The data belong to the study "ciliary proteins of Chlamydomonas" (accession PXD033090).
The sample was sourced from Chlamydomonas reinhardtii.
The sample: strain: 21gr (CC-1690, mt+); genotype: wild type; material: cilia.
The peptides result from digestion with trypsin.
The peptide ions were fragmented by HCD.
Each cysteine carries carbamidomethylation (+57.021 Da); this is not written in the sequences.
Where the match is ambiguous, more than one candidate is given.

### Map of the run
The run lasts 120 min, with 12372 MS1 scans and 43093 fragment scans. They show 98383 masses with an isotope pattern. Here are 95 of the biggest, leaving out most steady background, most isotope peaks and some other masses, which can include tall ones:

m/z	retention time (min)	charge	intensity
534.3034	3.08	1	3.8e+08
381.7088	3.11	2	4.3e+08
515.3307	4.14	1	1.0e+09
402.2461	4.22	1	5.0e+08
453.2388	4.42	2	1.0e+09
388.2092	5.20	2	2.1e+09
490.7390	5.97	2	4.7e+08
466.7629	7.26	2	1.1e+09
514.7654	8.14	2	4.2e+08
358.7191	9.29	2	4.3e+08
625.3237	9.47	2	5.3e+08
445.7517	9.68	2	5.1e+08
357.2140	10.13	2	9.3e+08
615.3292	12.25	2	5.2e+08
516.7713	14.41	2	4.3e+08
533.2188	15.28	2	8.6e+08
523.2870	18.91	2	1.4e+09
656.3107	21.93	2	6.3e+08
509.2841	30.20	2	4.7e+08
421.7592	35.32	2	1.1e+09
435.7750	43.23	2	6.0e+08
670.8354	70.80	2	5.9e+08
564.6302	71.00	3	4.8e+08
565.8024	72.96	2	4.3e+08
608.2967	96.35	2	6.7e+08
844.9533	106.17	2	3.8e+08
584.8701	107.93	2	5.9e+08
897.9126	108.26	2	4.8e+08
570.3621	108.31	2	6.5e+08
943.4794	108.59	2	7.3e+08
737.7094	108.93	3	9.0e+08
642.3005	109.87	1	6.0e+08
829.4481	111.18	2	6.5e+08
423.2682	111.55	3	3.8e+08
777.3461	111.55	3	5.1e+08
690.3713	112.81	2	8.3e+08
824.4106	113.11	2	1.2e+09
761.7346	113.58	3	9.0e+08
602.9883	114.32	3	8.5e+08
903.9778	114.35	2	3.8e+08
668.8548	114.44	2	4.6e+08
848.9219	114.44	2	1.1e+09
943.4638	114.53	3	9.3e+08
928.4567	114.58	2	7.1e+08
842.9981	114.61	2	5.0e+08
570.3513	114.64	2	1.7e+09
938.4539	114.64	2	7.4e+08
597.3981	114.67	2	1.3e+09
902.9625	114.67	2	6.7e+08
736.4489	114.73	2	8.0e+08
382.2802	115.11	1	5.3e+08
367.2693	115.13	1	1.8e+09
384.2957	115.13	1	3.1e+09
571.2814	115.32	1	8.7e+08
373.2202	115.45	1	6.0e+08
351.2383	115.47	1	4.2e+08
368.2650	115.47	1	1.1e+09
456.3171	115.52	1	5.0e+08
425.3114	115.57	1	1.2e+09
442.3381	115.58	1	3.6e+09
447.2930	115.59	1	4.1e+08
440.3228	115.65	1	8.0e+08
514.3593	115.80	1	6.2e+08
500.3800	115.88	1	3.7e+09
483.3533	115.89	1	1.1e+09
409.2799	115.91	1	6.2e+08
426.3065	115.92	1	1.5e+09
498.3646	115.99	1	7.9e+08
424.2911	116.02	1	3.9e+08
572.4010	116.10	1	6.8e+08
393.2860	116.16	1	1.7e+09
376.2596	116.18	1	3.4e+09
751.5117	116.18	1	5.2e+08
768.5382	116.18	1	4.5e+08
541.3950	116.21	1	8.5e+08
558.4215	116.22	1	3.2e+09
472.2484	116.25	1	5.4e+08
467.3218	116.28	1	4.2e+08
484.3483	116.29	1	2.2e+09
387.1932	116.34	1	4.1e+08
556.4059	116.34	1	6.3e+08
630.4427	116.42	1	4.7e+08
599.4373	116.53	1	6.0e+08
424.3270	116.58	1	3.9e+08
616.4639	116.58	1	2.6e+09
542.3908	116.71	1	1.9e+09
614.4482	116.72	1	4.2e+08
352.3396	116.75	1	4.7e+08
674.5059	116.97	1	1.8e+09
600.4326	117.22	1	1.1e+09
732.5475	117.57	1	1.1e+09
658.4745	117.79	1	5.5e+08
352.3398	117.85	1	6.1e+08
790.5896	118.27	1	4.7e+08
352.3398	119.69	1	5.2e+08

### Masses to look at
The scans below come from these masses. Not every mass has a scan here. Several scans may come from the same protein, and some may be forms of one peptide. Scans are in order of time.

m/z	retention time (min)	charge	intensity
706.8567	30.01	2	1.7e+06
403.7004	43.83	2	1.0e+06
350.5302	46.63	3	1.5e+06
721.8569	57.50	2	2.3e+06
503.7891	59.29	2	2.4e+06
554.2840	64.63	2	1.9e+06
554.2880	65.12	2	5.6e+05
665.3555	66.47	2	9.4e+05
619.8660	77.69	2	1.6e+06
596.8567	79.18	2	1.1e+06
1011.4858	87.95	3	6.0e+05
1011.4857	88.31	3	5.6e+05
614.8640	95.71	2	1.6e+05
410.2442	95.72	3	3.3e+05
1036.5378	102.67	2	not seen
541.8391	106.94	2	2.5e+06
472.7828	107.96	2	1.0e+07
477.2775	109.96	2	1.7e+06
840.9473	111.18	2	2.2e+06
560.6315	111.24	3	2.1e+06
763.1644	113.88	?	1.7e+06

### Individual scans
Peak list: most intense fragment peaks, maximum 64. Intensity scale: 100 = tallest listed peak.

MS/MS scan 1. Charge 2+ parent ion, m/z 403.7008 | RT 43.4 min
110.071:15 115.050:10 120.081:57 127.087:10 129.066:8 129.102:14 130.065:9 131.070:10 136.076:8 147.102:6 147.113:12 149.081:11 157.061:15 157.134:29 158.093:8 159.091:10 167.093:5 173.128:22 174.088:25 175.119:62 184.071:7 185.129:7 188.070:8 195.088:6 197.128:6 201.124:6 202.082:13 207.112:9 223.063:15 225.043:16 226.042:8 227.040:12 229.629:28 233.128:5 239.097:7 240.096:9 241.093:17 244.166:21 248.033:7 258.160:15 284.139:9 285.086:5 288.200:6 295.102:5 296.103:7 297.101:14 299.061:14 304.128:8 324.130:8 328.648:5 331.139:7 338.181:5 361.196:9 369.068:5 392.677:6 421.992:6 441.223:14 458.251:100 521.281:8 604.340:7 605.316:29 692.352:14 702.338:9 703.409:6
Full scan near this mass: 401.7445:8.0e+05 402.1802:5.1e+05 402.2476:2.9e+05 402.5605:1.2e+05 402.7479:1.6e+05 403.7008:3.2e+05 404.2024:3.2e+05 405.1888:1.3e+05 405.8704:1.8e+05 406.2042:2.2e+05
Peak identities: none
Matches: none found

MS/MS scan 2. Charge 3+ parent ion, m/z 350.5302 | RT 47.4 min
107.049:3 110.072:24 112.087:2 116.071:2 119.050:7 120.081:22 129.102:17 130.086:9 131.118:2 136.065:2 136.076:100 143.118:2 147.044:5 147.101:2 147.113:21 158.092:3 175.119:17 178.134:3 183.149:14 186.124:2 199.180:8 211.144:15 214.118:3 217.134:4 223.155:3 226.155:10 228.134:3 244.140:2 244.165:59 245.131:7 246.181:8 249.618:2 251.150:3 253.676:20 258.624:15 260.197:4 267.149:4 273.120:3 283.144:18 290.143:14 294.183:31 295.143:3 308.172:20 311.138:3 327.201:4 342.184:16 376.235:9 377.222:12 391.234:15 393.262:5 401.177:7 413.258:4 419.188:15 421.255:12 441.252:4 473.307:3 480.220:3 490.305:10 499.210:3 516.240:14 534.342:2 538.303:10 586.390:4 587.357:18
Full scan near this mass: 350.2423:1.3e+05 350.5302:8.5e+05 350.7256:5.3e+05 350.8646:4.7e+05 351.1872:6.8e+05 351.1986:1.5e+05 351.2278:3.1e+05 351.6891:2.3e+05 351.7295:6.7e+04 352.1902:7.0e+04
Peak identities: 175.119 is y(1), 290.143 is y(2), 419.188 is y(3), 516.240 is y(4), 258.624 is y(4)^2, 308.172 is b(3), 421.255 is b(4), 534.342 is b(5), 158.092 is y(1)-17, 273.120 is y(2)-17, 401.177 is y(3)-18, 499.210 is y(4)-17, 249.618 is y(4)-18^2, 143.118 is a(2), 393.262 is a(4), 110.072 is Imm-H, 112.087 is Imm-R-17
Matches: {"GLHLLPEDR": "firm"}
Source protein: IC97/Casc1 N-terminal domain-containing protein (CHLRE_14g631200v5, A0A2K3CYR5)

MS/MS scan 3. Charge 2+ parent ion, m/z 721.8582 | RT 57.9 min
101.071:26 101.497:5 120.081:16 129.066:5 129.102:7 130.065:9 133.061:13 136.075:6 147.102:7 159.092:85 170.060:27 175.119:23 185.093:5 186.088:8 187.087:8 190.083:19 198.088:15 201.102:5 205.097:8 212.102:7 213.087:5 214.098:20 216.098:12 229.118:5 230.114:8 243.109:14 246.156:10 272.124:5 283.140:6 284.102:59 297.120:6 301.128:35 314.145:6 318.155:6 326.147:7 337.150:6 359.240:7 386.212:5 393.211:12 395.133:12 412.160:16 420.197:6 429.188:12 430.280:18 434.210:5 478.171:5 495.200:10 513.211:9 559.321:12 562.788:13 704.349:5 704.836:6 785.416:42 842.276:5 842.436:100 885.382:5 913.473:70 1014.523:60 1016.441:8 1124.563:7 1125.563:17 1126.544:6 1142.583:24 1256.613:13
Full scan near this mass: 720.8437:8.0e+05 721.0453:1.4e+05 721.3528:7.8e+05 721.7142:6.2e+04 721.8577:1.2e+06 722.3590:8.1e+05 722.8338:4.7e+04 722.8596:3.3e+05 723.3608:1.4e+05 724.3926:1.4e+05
Peak identities: 175.119 is y(1), 246.156 is y(2), 359.240 is y(3), 430.280 is y(4), 559.321 is y(5), 785.416 is y(7), 393.211 is y(7)^2, 842.436 is y(8), 913.473 is y(9), 1014.523 is y(10), 1142.583 is y(11), 1256.613 is y(12), 301.128 is b(2), 429.188 is b(3), 1124.563 is y(11)-18, 1125.563 is y(11)-17, 562.788 is y(11)-18^2, 284.102 is b(2)-17, 412.160 is b(3)-17, 513.211 is b(4)-17, 129.066 is internal AG, 212.102 is internal QT-18, 230.114 is internal QT, 243.109 is internal NQ, 101.071 is Imm-Q, 159.092 is Imm-W
Matches: {"WNQTAGPEEALAR": "firm"}
Source protein: IC97/Casc1 N-terminal domain-containing protein (CHLRE_14g631200v5, A0A2K3CYR5)

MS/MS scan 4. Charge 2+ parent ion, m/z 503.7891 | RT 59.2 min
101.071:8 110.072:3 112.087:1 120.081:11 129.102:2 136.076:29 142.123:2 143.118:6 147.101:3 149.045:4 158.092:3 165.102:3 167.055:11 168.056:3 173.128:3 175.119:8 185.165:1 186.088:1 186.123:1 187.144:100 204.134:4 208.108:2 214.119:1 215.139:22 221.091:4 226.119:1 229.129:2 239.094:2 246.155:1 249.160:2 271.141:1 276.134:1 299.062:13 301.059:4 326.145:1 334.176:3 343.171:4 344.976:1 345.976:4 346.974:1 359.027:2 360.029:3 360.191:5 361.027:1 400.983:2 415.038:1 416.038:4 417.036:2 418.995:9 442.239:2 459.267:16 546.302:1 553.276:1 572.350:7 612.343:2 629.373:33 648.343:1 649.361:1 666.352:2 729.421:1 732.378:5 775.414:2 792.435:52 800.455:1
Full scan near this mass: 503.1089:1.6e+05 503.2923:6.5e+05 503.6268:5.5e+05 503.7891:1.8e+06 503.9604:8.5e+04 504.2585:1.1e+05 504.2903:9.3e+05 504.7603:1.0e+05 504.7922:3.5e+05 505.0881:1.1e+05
Peak identities: 175.119 is y(1), 246.155 is y(2), 459.267 is y(4), 572.350 is y(5), 629.373 is y(6), 792.435 is y(7), 215.139 is b(2), 158.092 is y(1)-17, 229.129 is y(2)-17, 343.171 is y(3)-17, 442.239 is y(4)-17, 612.343 is y(6)-17, 775.414 is y(7)-17, 360.191 is b(3)-18, 187.144 is a(2), 186.088 is internal NA, 186.123 is internal VN-28, 214.119 is internal VN, 221.091 is internal YG, 334.176 is internal LYG, 112.087 is Imm-R-17, 136.076 is Imm-Y
Matches: {"TLYGIVNAR": "firm"}
Source protein: IC97/Casc1 N-terminal domain-containing protein (CHLRE_14g631200v5, A0A2K3CYR5)

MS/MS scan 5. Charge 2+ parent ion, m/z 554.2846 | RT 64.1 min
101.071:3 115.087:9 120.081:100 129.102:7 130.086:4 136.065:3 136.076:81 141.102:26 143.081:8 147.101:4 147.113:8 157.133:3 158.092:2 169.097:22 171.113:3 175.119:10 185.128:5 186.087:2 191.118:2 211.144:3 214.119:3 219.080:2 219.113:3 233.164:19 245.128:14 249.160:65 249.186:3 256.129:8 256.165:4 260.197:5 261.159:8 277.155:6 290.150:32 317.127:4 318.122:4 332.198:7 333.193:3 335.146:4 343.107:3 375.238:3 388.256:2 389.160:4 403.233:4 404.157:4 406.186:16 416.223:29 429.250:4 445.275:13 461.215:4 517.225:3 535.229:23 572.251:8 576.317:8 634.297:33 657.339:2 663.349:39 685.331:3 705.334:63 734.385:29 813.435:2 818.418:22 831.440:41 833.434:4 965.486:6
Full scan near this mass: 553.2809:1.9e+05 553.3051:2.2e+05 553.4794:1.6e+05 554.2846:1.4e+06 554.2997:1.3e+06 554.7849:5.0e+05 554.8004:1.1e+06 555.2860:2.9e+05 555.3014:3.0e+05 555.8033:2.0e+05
Peak identities: 175.119 is y(1), 335.146 is y(2), 406.186 is y(3), 535.229 is y(4), 634.297 is y(5), 705.334 is y(6), 818.418 is y(7), 965.486 is y(8), 143.081 is b(2), 290.150 is b(3), 403.233 is b(4), 158.092 is y(1)-17, 318.122 is y(2)-17, 389.160 is y(3)-17, 115.087 is a(2), 375.238 is a(4), 332.198 is internal AFL, 120.081 is Imm-F
Matches: {"AAFLAVEACR": "firm"}
Source protein: IC97/Casc1 N-terminal domain-containing protein (CHLRE_14g631200v5, A0A2K3CYR5)
Probable co-eluting peptide: YLPASMGQLK, 2+, precursor 554.30. Ions: 147.113 is y(1), 260.197 is y(2), 277.155 is b(2), 388.256 is y(3), 445.275 is y(4), 576.317 is y(5), 663.349 is y(6), 734.385 is y(7), 831.440 is y(8)

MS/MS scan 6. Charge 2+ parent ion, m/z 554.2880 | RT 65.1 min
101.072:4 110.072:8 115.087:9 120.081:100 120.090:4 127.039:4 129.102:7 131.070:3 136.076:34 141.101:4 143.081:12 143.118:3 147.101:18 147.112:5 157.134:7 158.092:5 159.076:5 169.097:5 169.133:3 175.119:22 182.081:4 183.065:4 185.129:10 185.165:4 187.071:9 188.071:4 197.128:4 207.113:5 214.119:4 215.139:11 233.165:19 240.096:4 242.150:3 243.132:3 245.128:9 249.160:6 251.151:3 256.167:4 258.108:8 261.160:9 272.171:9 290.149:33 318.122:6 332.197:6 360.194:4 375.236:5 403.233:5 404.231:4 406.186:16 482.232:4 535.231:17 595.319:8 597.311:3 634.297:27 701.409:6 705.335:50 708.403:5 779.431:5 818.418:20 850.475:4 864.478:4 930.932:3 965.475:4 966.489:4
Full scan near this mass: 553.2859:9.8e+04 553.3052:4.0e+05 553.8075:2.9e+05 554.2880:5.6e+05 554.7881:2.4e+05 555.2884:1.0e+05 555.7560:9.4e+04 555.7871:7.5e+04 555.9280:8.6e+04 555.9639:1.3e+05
Same precursor as scan 5. The peaks in common include that scan's b(3), b(4), y(1), y(3), y(4), y(5), y(6) and y(7).
Peak identities: 175.119 is y(1), 406.186 is y(3), 535.231 is y(4), 634.297 is y(5), 705.335 is y(6), 818.418 is y(7), 143.081 is b(2), 290.149 is b(3), 403.233 is b(4), 158.092 is y(1)-17, 318.122 is y(2)-17, 115.087 is a(2), 375.236 is a(4), 157.134 is internal LA-28, 185.129 is internal LA, 233.165 is internal FL-28, 261.160 is internal FL, 332.197 is internal AFL, 120.081 is Imm-F
Matches: {"AAFLAVEACR": "firm"}
Source protein: IC97/Casc1 N-terminal domain-containing protein (CHLRE_14g631200v5, A0A2K3CYR5)

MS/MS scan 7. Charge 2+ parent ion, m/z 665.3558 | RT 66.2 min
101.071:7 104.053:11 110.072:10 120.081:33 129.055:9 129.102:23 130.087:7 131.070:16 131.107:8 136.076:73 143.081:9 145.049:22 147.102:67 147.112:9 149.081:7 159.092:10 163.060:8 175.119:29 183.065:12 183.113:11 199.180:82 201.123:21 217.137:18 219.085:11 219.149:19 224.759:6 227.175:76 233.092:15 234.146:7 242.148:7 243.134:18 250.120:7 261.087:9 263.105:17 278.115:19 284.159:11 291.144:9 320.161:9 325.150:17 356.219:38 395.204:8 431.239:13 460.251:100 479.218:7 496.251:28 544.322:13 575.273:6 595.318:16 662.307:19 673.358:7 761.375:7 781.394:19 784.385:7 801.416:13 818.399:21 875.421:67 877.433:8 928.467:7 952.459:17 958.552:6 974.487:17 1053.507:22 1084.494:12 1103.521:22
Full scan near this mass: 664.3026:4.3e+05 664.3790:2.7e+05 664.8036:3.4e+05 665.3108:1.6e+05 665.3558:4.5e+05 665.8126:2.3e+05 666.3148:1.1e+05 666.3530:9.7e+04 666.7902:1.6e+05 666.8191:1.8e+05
Peak identities: 175.119 is y(1), 460.251 is y(4), 575.273 is y(5), 662.307 is y(6), 761.375 is y(7), 818.399 is y(8), 875.421 is y(9), 974.487 is y(10), 1103.521 is y(11), 227.175 is b(2), 356.219 is b(3), 199.180 is a(2)
Matches: {"LLEVGGVSDPTSR": "firm"}
Source protein: IQCH-like ATP-grasp domain-containing protein (CHLRE_10g440950v5, A0A2K3DAH7)

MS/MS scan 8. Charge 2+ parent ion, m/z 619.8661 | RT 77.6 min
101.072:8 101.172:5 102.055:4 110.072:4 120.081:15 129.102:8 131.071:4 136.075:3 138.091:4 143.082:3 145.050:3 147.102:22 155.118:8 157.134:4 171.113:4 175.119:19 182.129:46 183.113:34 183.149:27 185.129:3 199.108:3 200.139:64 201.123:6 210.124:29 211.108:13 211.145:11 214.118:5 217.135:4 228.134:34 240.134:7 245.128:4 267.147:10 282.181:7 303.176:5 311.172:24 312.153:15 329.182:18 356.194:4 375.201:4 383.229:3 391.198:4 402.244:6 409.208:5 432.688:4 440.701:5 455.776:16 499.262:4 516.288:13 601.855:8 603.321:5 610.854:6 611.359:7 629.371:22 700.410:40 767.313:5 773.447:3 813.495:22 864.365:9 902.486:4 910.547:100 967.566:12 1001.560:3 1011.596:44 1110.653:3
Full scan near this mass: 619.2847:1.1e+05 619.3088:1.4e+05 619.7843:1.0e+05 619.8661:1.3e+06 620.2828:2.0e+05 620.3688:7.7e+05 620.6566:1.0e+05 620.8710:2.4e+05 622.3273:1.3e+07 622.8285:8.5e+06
Peak identities: 175.119 is y(1), 303.176 is y(2), 402.244 is y(3), 516.288 is y(4), 629.371 is y(5), 700.410 is y(6), 813.495 is y(7), 910.547 is y(8), 455.776 is y(8)^2, 1011.596 is y(9), 1110.653 is y(10), 228.134 is b(2), 329.182 is b(3), 499.262 is y(4)-17, 210.124 is b(2)-18, 211.108 is b(2)-17, 311.172 is b(3)-18, 312.153 is b(3)-17, 409.208 is b(4)-17, 101.072 is a(1), 200.139 is a(2), 610.854 is prec-18^2, 157.134 is internal LA-28, 171.113 is internal TP-28, 183.113 is internal VT-18, 183.149 is internal PL-28, 185.129 is internal LA, 199.108 is internal TP, 201.123 is internal VT, 211.145 is internal PL, 214.118 is internal NV, 282.181 is internal PLA, 383.229 is internal TPLA, 611.359 is prec-18^2+i
Matches: {"QVTPLALNVQR": "firm"}
Source protein: IC97/Casc1 N-terminal domain-containing protein (CHLRE_14g631200v5, A0A2K3CYR5)

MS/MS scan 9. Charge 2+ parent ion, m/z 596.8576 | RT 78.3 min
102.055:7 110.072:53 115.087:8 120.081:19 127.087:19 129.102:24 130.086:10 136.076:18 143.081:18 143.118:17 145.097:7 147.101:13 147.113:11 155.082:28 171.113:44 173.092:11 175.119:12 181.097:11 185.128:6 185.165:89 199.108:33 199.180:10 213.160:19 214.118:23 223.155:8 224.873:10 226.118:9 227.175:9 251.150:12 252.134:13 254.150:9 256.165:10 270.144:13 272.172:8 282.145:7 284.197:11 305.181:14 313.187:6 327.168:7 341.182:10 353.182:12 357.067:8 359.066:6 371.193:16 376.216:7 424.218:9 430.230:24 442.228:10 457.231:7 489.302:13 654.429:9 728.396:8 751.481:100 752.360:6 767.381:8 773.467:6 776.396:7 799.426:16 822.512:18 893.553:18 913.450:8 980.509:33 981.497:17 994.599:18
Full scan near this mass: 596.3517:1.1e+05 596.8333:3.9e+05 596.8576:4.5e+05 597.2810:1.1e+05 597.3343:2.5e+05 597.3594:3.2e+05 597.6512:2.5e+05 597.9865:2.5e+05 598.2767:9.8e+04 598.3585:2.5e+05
Peak identities: 175.119 is y(1), 272.172 is y(2), 654.429 is y(6), 751.481 is y(7), 822.512 is y(8), 893.553 is y(9), 994.599 is y(10), 199.108 is b(2), 371.193 is b(4), 442.228 is b(5), 181.097 is b(2)-18, 282.145 is b(3)-18, 353.182 is b(4)-18, 424.218 is b(5)-18, 171.113 is a(2), 226.118 is internal APG, 252.134 is internal PTA-18, 254.150 is internal PGV, 270.144 is internal PTA, 341.182 is internal PTAA
Matches: {"TPTAAPGVILPR": "firm"}
Source protein: IQCH-like ATP-grasp domain-containing protein (CHLRE_10g440950v5, A0A2K3DAH7)
Probable co-eluting peptide: IVGGVYDLATGK, 2+, precursor 596.83. Ions: 147.113 is y(1), 213.160 is b(2), 305.181 is y(3), 376.216 is y(4), 489.302 is y(5), 980.509 is y(10)

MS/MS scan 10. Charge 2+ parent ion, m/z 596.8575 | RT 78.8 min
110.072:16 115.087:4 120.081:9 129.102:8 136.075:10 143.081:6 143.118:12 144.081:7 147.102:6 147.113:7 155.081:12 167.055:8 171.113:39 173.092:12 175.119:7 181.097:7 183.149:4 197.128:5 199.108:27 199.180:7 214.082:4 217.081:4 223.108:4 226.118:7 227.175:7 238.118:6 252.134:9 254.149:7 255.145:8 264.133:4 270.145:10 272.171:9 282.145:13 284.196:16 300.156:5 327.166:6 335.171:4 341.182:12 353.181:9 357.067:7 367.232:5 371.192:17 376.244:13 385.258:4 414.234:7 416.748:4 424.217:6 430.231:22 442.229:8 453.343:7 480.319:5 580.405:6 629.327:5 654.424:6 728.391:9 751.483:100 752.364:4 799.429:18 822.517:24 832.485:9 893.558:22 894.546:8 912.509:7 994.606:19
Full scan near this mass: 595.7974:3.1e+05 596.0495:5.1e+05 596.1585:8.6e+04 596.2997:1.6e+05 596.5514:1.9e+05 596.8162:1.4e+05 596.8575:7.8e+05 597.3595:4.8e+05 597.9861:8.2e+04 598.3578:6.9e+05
Same precursor as scan 9. The peaks in common include that scan's b(5), y(1), y(2), y(6), y(7), y(8), y(9) and y(10).
Peak identities: 175.119 is y(1), 272.171 is y(2), 385.258 is y(3), 654.424 is y(6), 751.483 is y(7), 376.244 is y(7)^2, 822.517 is y(8), 893.558 is y(9), 994.606 is y(10), 199.108 is b(2), 300.156 is b(3), 371.192 is b(4), 442.229 is b(5), 255.145 is y(2)-17, 181.097 is b(2)-18, 282.145 is b(3)-18, 353.181 is b(4)-18, 424.217 is b(5)-18, 171.113 is a(2), 414.234 is a(5), 115.087 is internal AA-28, 143.081 is internal AA, 155.081 is internal PG, 173.092 is internal TA, 199.180 is internal IL-28, 226.118 is internal APG, 227.175 is internal IL, 252.134 is internal PTA-18, 254.149 is internal PGV, 270.145 is internal PTA, 341.182 is internal PTAA, 367.232 is internal PGVI, 480.319 is internal PGVIL
Matches: {"TPTAAPGVILPR": "firm"}
Source protein: IQCH-like ATP-grasp domain-containing protein (CHLRE_10g440950v5, A0A2K3DAH7)

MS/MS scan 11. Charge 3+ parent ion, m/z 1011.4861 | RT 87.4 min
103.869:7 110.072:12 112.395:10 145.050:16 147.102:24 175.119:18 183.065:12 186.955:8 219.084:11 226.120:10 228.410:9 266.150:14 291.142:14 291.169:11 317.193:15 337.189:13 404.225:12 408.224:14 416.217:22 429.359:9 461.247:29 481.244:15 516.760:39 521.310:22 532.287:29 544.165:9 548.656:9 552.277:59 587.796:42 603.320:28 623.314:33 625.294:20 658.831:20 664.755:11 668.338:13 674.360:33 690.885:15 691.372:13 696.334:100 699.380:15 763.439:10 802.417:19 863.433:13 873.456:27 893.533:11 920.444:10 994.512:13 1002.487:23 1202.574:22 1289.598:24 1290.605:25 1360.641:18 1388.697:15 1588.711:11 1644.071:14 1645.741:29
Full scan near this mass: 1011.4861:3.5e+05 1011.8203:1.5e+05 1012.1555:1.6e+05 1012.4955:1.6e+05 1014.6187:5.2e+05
Peak identities: 175.119 is y(1), 317.193 is y(3), 404.225 is y(4), 461.247 is y(5), 532.287 is y(6), 603.320 is y(7), 674.360 is y(8), 802.417 is y(9), 873.456 is y(10), 1002.487 is y(11), 1202.574 is y(13), 1289.598 is y(14), 1360.641 is y(15), 1588.711 is y(19), 1645.741 is y(20), 625.294 is b(6), 696.334 is b(7), 481.244 is b(10)^2, 516.760 is b(11)^2, 552.277 is b(12)^2, 587.796 is b(13)^2, 623.314 is b(14)^2, 658.831 is b(15)^2, 863.433 is b(22)-18^2, 668.338 is a(7), 266.150 is internal APP, 337.189 is internal AAPP, 408.224 is internal PPAAA, 110.072 is Imm-H, 1290.605 is y(14)+i
Matches: {"HSSELAAPPAAAAAAAGGGGGASAEEAQAAAGSAAR": "firm"}
Source protein: IC97/Casc1 N-terminal domain-containing protein (CHLRE_14g631200v5, A0A2K3CYR5)

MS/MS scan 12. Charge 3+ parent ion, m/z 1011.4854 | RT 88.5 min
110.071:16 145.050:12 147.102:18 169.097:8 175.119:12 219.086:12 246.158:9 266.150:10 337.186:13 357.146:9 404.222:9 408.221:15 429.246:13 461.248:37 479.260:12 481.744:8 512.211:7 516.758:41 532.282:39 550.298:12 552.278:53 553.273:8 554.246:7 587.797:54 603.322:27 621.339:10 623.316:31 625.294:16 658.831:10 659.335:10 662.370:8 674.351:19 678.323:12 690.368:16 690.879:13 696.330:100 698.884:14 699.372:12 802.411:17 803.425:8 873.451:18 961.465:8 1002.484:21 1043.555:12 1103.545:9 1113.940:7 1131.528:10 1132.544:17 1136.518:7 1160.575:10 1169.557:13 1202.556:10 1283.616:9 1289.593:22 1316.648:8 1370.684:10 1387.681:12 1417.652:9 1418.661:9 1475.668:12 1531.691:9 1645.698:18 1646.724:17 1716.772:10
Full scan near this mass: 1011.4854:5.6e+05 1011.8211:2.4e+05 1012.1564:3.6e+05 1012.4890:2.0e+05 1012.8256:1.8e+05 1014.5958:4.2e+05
The same precursor as scan 11. Recurring here: that scan's y(6), y(7), y(8), y(9), y(10), y(11), y(13) and y(14).
Peak identities: 175.119 is y(1), 246.158 is y(2), 404.222 is y(4), 461.248 is y(5), 532.282 is y(6), 603.322 is y(7), 674.351 is y(8), 802.411 is y(9), 873.451 is y(10), 1002.484 is y(11), 1131.528 is y(12), 1202.556 is y(13), 1289.593 is y(14), 1417.652 is y(16), 1531.691 is y(18), 1716.772 is y(21), 554.246 is b(5), 625.294 is b(6), 696.330 is b(7), 961.465 is b(10), 516.758 is b(11)^2, 1103.545 is b(12), 552.278 is b(12)^2, 587.797 is b(13)^2, 623.316 is b(14)^2, 1316.648 is b(15), 658.831 is b(15)^2, 1387.681 is b(16), 678.323 is b(7)-18, 169.097 is internal AP, 266.150 is internal APP, 337.186 is internal AAPP, 408.221 is internal PPAAA, 479.260 is internal PPAAAA, 110.071 is Imm-H, 659.335 is b(15)^2+i, 1418.661 is y(16)+i
Matches: {"HSSELAAPPAAAAAAAGGGGGASAEEAQAAAGSAAR": "firm"}
Source protein: IC97/Casc1 N-terminal domain-containing protein (CHLRE_14g631200v5, A0A2K3CYR5)

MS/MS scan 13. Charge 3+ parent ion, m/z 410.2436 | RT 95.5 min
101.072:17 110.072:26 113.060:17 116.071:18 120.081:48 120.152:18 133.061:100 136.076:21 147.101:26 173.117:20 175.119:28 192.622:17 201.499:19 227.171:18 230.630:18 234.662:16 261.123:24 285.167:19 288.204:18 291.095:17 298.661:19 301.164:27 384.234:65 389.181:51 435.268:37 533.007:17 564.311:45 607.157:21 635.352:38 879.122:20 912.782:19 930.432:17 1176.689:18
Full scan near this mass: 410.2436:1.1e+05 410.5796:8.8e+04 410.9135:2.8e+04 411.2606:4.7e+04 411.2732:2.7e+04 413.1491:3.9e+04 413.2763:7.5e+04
Peak identities: 175.119 is y(1), 288.204 is y(2), 435.268 is y(3), 564.311 is y(4), 635.352 is y(5), 285.167 is b(2), 384.234 is b(3), 192.622 is b(3)^2, 101.072 is a(1), 120.081 is Imm-F
Matches: {"QRVPLAEFLR": "firm"}
Source protein: IC97/Casc1 N-terminal domain-containing protein (CHLRE_14g631200v5, A0A2K3CYR5)

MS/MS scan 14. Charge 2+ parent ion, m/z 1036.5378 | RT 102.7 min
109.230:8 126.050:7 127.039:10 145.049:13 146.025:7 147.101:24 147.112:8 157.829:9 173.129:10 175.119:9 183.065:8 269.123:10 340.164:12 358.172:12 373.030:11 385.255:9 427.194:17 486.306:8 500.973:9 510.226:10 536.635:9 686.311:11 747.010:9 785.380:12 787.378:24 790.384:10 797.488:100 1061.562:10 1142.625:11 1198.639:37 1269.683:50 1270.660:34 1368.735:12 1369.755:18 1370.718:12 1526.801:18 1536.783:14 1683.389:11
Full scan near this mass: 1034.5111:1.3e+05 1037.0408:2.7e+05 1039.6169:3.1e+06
Peak identities: 175.119 is y(1), 385.255 is y(3), 486.306 is y(4), 797.488 is y(7), 1198.639 is y(12), 1269.683 is y(13), 1368.735 is y(14), 1526.801 is y(16), 358.172 is b(5), 269.123 is b(4)-18, 340.164 is b(5)-18, 427.194 is b(6)-18, 686.311 is b(9)-18, 785.380 is b(10)-18
Matches: {"GGTAASTSAVAGGATDPLTTPLR": "good"}
Source protein: IQCH-like ATP-grasp domain-containing protein (CHLRE_10g440950v5, A0A2K3DAH7)

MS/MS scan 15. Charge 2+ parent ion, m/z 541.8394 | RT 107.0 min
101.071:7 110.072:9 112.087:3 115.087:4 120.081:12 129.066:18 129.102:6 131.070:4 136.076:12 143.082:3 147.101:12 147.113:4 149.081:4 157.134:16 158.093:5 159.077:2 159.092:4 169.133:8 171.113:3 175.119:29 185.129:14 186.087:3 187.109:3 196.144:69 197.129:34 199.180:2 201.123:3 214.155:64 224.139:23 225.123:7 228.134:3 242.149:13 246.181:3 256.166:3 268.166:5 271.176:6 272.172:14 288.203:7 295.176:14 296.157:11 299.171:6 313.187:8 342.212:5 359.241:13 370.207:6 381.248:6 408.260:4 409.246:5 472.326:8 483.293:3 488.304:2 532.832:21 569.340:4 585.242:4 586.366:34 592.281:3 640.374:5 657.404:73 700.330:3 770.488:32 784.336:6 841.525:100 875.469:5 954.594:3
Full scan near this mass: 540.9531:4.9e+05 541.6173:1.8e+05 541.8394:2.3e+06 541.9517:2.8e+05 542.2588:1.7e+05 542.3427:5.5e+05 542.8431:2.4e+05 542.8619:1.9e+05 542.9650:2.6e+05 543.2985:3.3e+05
Peak identities: 175.119 is y(1), 288.203 is y(2), 359.241 is y(3), 472.326 is y(4), 586.366 is y(5), 657.404 is y(6), 770.488 is y(7), 841.525 is y(8), 242.149 is b(2), 313.187 is b(3), 158.093 is y(1)-17, 271.176 is y(2)-17, 342.212 is y(3)-17, 569.340 is y(5)-17, 640.374 is y(6)-17, 224.139 is b(2)-18, 225.123 is b(2)-17, 295.176 is b(3)-18, 296.157 is b(3)-17, 408.260 is b(4)-18, 409.246 is b(4)-17, 101.071 is a(1), 214.155 is a(2), 532.832 is prec-18^2, 157.134 is internal IA-28, 185.129 is internal IA, 186.087 is internal AN, 228.134 is internal NI, 256.166 is internal ALA, 299.171 is internal LAN, 370.207 is internal ALAN, 112.087 is Imm-R-17
Matches: {"QIALANIALR": "firm"}
Source protein: IC97/Casc1 N-terminal domain-containing protein (CHLRE_14g631200v5, A0A2K3CYR5)

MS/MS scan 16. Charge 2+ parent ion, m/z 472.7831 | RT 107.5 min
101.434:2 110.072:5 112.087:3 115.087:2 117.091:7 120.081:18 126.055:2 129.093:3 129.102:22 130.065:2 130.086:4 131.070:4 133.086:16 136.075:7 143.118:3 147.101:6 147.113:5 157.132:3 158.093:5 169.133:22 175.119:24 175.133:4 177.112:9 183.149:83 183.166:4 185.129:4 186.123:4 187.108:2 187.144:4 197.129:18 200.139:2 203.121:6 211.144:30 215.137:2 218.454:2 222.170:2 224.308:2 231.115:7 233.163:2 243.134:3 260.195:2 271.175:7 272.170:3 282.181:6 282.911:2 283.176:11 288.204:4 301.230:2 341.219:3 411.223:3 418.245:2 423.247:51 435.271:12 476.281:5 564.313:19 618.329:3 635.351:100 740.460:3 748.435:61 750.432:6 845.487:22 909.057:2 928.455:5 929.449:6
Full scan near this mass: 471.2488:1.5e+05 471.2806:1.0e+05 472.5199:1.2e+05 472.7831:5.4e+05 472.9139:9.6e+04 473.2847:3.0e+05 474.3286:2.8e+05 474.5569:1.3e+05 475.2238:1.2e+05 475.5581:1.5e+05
Against scan 13, the neutral mass is about 284.16 Da lighter. The peaks in common include that scan's y(1), y(2), y(3), y(4) and y(5).
Peak identities: 175.119 is y(1), 288.204 is y(2), 435.271 is y(3), 564.313 is y(4), 635.351 is y(5), 748.435 is y(6), 845.487 is y(7), 423.247 is y(7)^2, 197.129 is b(2), 158.093 is y(1)-17, 271.175 is y(2)-17, 418.245 is y(3)-17, 618.329 is y(5)-17, 169.133 is a(2), 157.132 is internal LA-28, 183.149 is internal PL-28, 185.129 is internal LA, 211.144 is internal PL, 282.181 is internal PLA, 411.223 is internal PLAE, 112.087 is Imm-R-17, 120.081 is Imm-F
Matches: {"VPLAEFLR": "firm"}
Source protein: IC97/Casc1 N-terminal domain-containing protein (CHLRE_14g631200v5, A0A2K3CYR5)

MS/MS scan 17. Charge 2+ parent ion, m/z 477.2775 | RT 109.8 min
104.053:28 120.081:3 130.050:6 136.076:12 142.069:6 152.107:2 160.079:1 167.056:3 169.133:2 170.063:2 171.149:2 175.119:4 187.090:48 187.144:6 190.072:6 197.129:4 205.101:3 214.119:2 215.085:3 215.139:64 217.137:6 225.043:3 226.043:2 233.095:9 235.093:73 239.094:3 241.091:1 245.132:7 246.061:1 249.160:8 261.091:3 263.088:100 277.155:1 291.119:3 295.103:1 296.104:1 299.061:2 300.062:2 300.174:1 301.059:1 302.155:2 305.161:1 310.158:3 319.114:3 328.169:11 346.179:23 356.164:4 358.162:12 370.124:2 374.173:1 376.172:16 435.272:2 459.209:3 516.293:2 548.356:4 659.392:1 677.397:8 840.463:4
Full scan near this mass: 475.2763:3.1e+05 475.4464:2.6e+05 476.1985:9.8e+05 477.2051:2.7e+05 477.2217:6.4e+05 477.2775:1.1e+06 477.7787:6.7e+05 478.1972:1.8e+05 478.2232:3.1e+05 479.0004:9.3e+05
Peak identities: 175.119 is y(1), 435.272 is y(3), 548.356 is y(4), 677.397 is y(5), 840.463 is y(6), 277.155 is b(2), 305.161 is y(2)-17, 659.392 is y(5)-18, 249.160 is a(2), 120.081 is Imm-F, 136.076 is Imm-Y
Matches: {"LYELLFR": "good"}
Source protein: IQCH-like ATP-grasp domain-containing protein (CHLRE_10g440950v5, A0A2K3DAH7)

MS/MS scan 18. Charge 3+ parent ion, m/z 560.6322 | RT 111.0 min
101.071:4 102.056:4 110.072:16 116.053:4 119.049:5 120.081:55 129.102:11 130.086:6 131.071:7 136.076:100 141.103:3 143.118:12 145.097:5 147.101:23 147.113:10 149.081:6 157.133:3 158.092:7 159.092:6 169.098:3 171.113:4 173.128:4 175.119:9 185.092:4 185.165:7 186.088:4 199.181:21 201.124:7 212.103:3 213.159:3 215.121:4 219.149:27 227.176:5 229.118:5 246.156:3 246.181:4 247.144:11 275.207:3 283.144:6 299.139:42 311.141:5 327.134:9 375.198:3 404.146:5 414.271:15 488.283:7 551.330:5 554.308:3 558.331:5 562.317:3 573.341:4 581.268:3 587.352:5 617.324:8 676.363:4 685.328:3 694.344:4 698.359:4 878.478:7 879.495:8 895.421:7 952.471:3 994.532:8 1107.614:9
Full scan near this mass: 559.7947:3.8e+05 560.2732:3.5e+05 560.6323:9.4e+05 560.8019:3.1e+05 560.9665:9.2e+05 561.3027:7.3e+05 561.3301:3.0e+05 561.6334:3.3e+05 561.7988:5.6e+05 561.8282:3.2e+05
Peak identities: 147.113 is y(1), 246.181 is y(2), 414.271 is y(4), 551.330 is y(5), 994.532 is y(9), 1107.614 is y(10), 554.308 is y(10)^2, 327.134 is b(2), 129.102 is y(1)-18, 130.086 is y(1)-17, 299.139 is a(2), 141.103 is internal PA-28, 143.118 is internal AV-28, 169.098 is internal PA, 171.113 is internal AV, 173.128 is internal SL-28, 185.165 is internal VL-28, 201.124 is internal SL, 213.159 is internal VL, 219.149 is internal FV-28, 229.118 is internal LD, 247.144 is internal FV, 283.144 is internal YF-28, 311.141 is internal YF, 101.071 is Imm-Q, 110.072 is Imm-H, 120.081 is Imm-F, 136.076 is Imm-Y
Matches: {"YYFVLDSLQHPAVK": "firm"}
Source protein: IQCH-like ATP-grasp domain-containing protein (CHLRE_10g440950v5, A0A2K3DAH7)

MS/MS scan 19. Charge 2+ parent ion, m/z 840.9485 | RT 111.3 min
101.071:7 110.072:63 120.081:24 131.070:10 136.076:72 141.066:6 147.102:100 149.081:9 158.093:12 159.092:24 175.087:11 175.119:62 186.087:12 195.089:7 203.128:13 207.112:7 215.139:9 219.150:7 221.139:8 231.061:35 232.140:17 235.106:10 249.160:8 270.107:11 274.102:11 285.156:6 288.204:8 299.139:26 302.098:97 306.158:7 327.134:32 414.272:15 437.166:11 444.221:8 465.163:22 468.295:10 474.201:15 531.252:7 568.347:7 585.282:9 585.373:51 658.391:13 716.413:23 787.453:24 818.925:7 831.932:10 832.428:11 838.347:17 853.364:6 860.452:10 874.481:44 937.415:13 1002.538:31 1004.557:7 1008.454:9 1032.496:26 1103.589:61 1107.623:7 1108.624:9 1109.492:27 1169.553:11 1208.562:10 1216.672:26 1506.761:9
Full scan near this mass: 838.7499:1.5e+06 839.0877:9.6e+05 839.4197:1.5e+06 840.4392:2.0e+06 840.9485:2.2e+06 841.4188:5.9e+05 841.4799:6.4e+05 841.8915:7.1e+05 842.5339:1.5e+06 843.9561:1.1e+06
Peak identities: none
Matches: no peptide assigned

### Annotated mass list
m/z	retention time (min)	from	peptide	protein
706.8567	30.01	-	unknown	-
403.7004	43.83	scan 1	unknown	-
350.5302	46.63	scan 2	GLHLLPEDR	IC97/Casc1 N-terminal domain-containing protein (A0A2K3CYR5)
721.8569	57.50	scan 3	WNQTAGPEEALAR	IC97/Casc1 N-terminal domain-containing protein (A0A2K3CYR5)
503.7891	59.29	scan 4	TLYGIVNAR	IC97/Casc1 N-terminal domain-containing protein (A0A2K3CYR5)
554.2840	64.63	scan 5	AAFLAVEACR	IC97/Casc1 N-terminal domain-containing protein (A0A2K3CYR5)
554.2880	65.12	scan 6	AAFLAVEACR	IC97/Casc1 N-terminal domain-containing protein (A0A2K3CYR5)
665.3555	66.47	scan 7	LLEVGGVSDPTSR	IQCH-like ATP-grasp domain-containing protein (A0A2K3DAH7)
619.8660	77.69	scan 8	QVTPLALNVQR	IC97/Casc1 N-terminal domain-containing protein (A0A2K3CYR5)
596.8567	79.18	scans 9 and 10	TPTAAPGVILPR	IQCH-like ATP-grasp domain-containing protein (A0A2K3DAH7)
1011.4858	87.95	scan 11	HSSELAAPPAAAAAAAGGGGGASAEEAQAAAGSAAR	IC97/Casc1 N-terminal domain-containing protein (A0A2K3CYR5)
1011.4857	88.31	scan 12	HSSELAAPPAAAAAAAGGGGGASAEEAQAAAGSAAR	IC97/Casc1 N-terminal domain-containing protein (A0A2K3CYR5)
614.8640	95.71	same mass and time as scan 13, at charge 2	QRVPLAEFLR	IC97/Casc1 N-terminal domain-containing protein (A0A2K3CYR5)
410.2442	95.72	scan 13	QRVPLAEFLR	IC97/Casc1 N-terminal domain-containing protein (A0A2K3CYR5)
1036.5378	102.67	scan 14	GGTAASTSAVAGGATDPLTTPLR	IQCH-like ATP-grasp domain-containing protein (A0A2K3DAH7)
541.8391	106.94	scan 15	QIALANIALR	IC97/Casc1 N-terminal domain-containing protein (A0A2K3CYR5)
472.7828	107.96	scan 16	VPLAEFLR	IC97/Casc1 N-terminal domain-containing protein (A0A2K3CYR5)
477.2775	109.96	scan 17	LYELLFR	IQCH-like ATP-grasp domain-containing protein (A0A2K3DAH7)
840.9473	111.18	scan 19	unknown	-
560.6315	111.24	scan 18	YYFVLDSLQHPAVK	IQCH-like ATP-grasp domain-containing protein (A0A2K3DAH7)
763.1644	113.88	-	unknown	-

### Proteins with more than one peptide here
- Scans 2, 3, 4, 5, 6, 8, 11, 12, 13, 15 and 16: 9 peptides of IC97/Casc1 N-terminal domain-containing protein (CHLRE_14g631200v5, A0A2K3CYR5). These scans cover residues 115-124, 145-154, 169-204, 225-233, 338-347, 395-405, 565-573 and 609-621 of its 760 residues.
- Scans 7, 9, 10, 14, 17 and 18: 5 peptides of IQCH-like ATP-grasp domain-containing protein (CHLRE_10g440950v5, A0A2K3DAH7). These scans cover residues 143-154, 571-583, 709-731, 919-925 and 1144-1157 of its 1277 residues.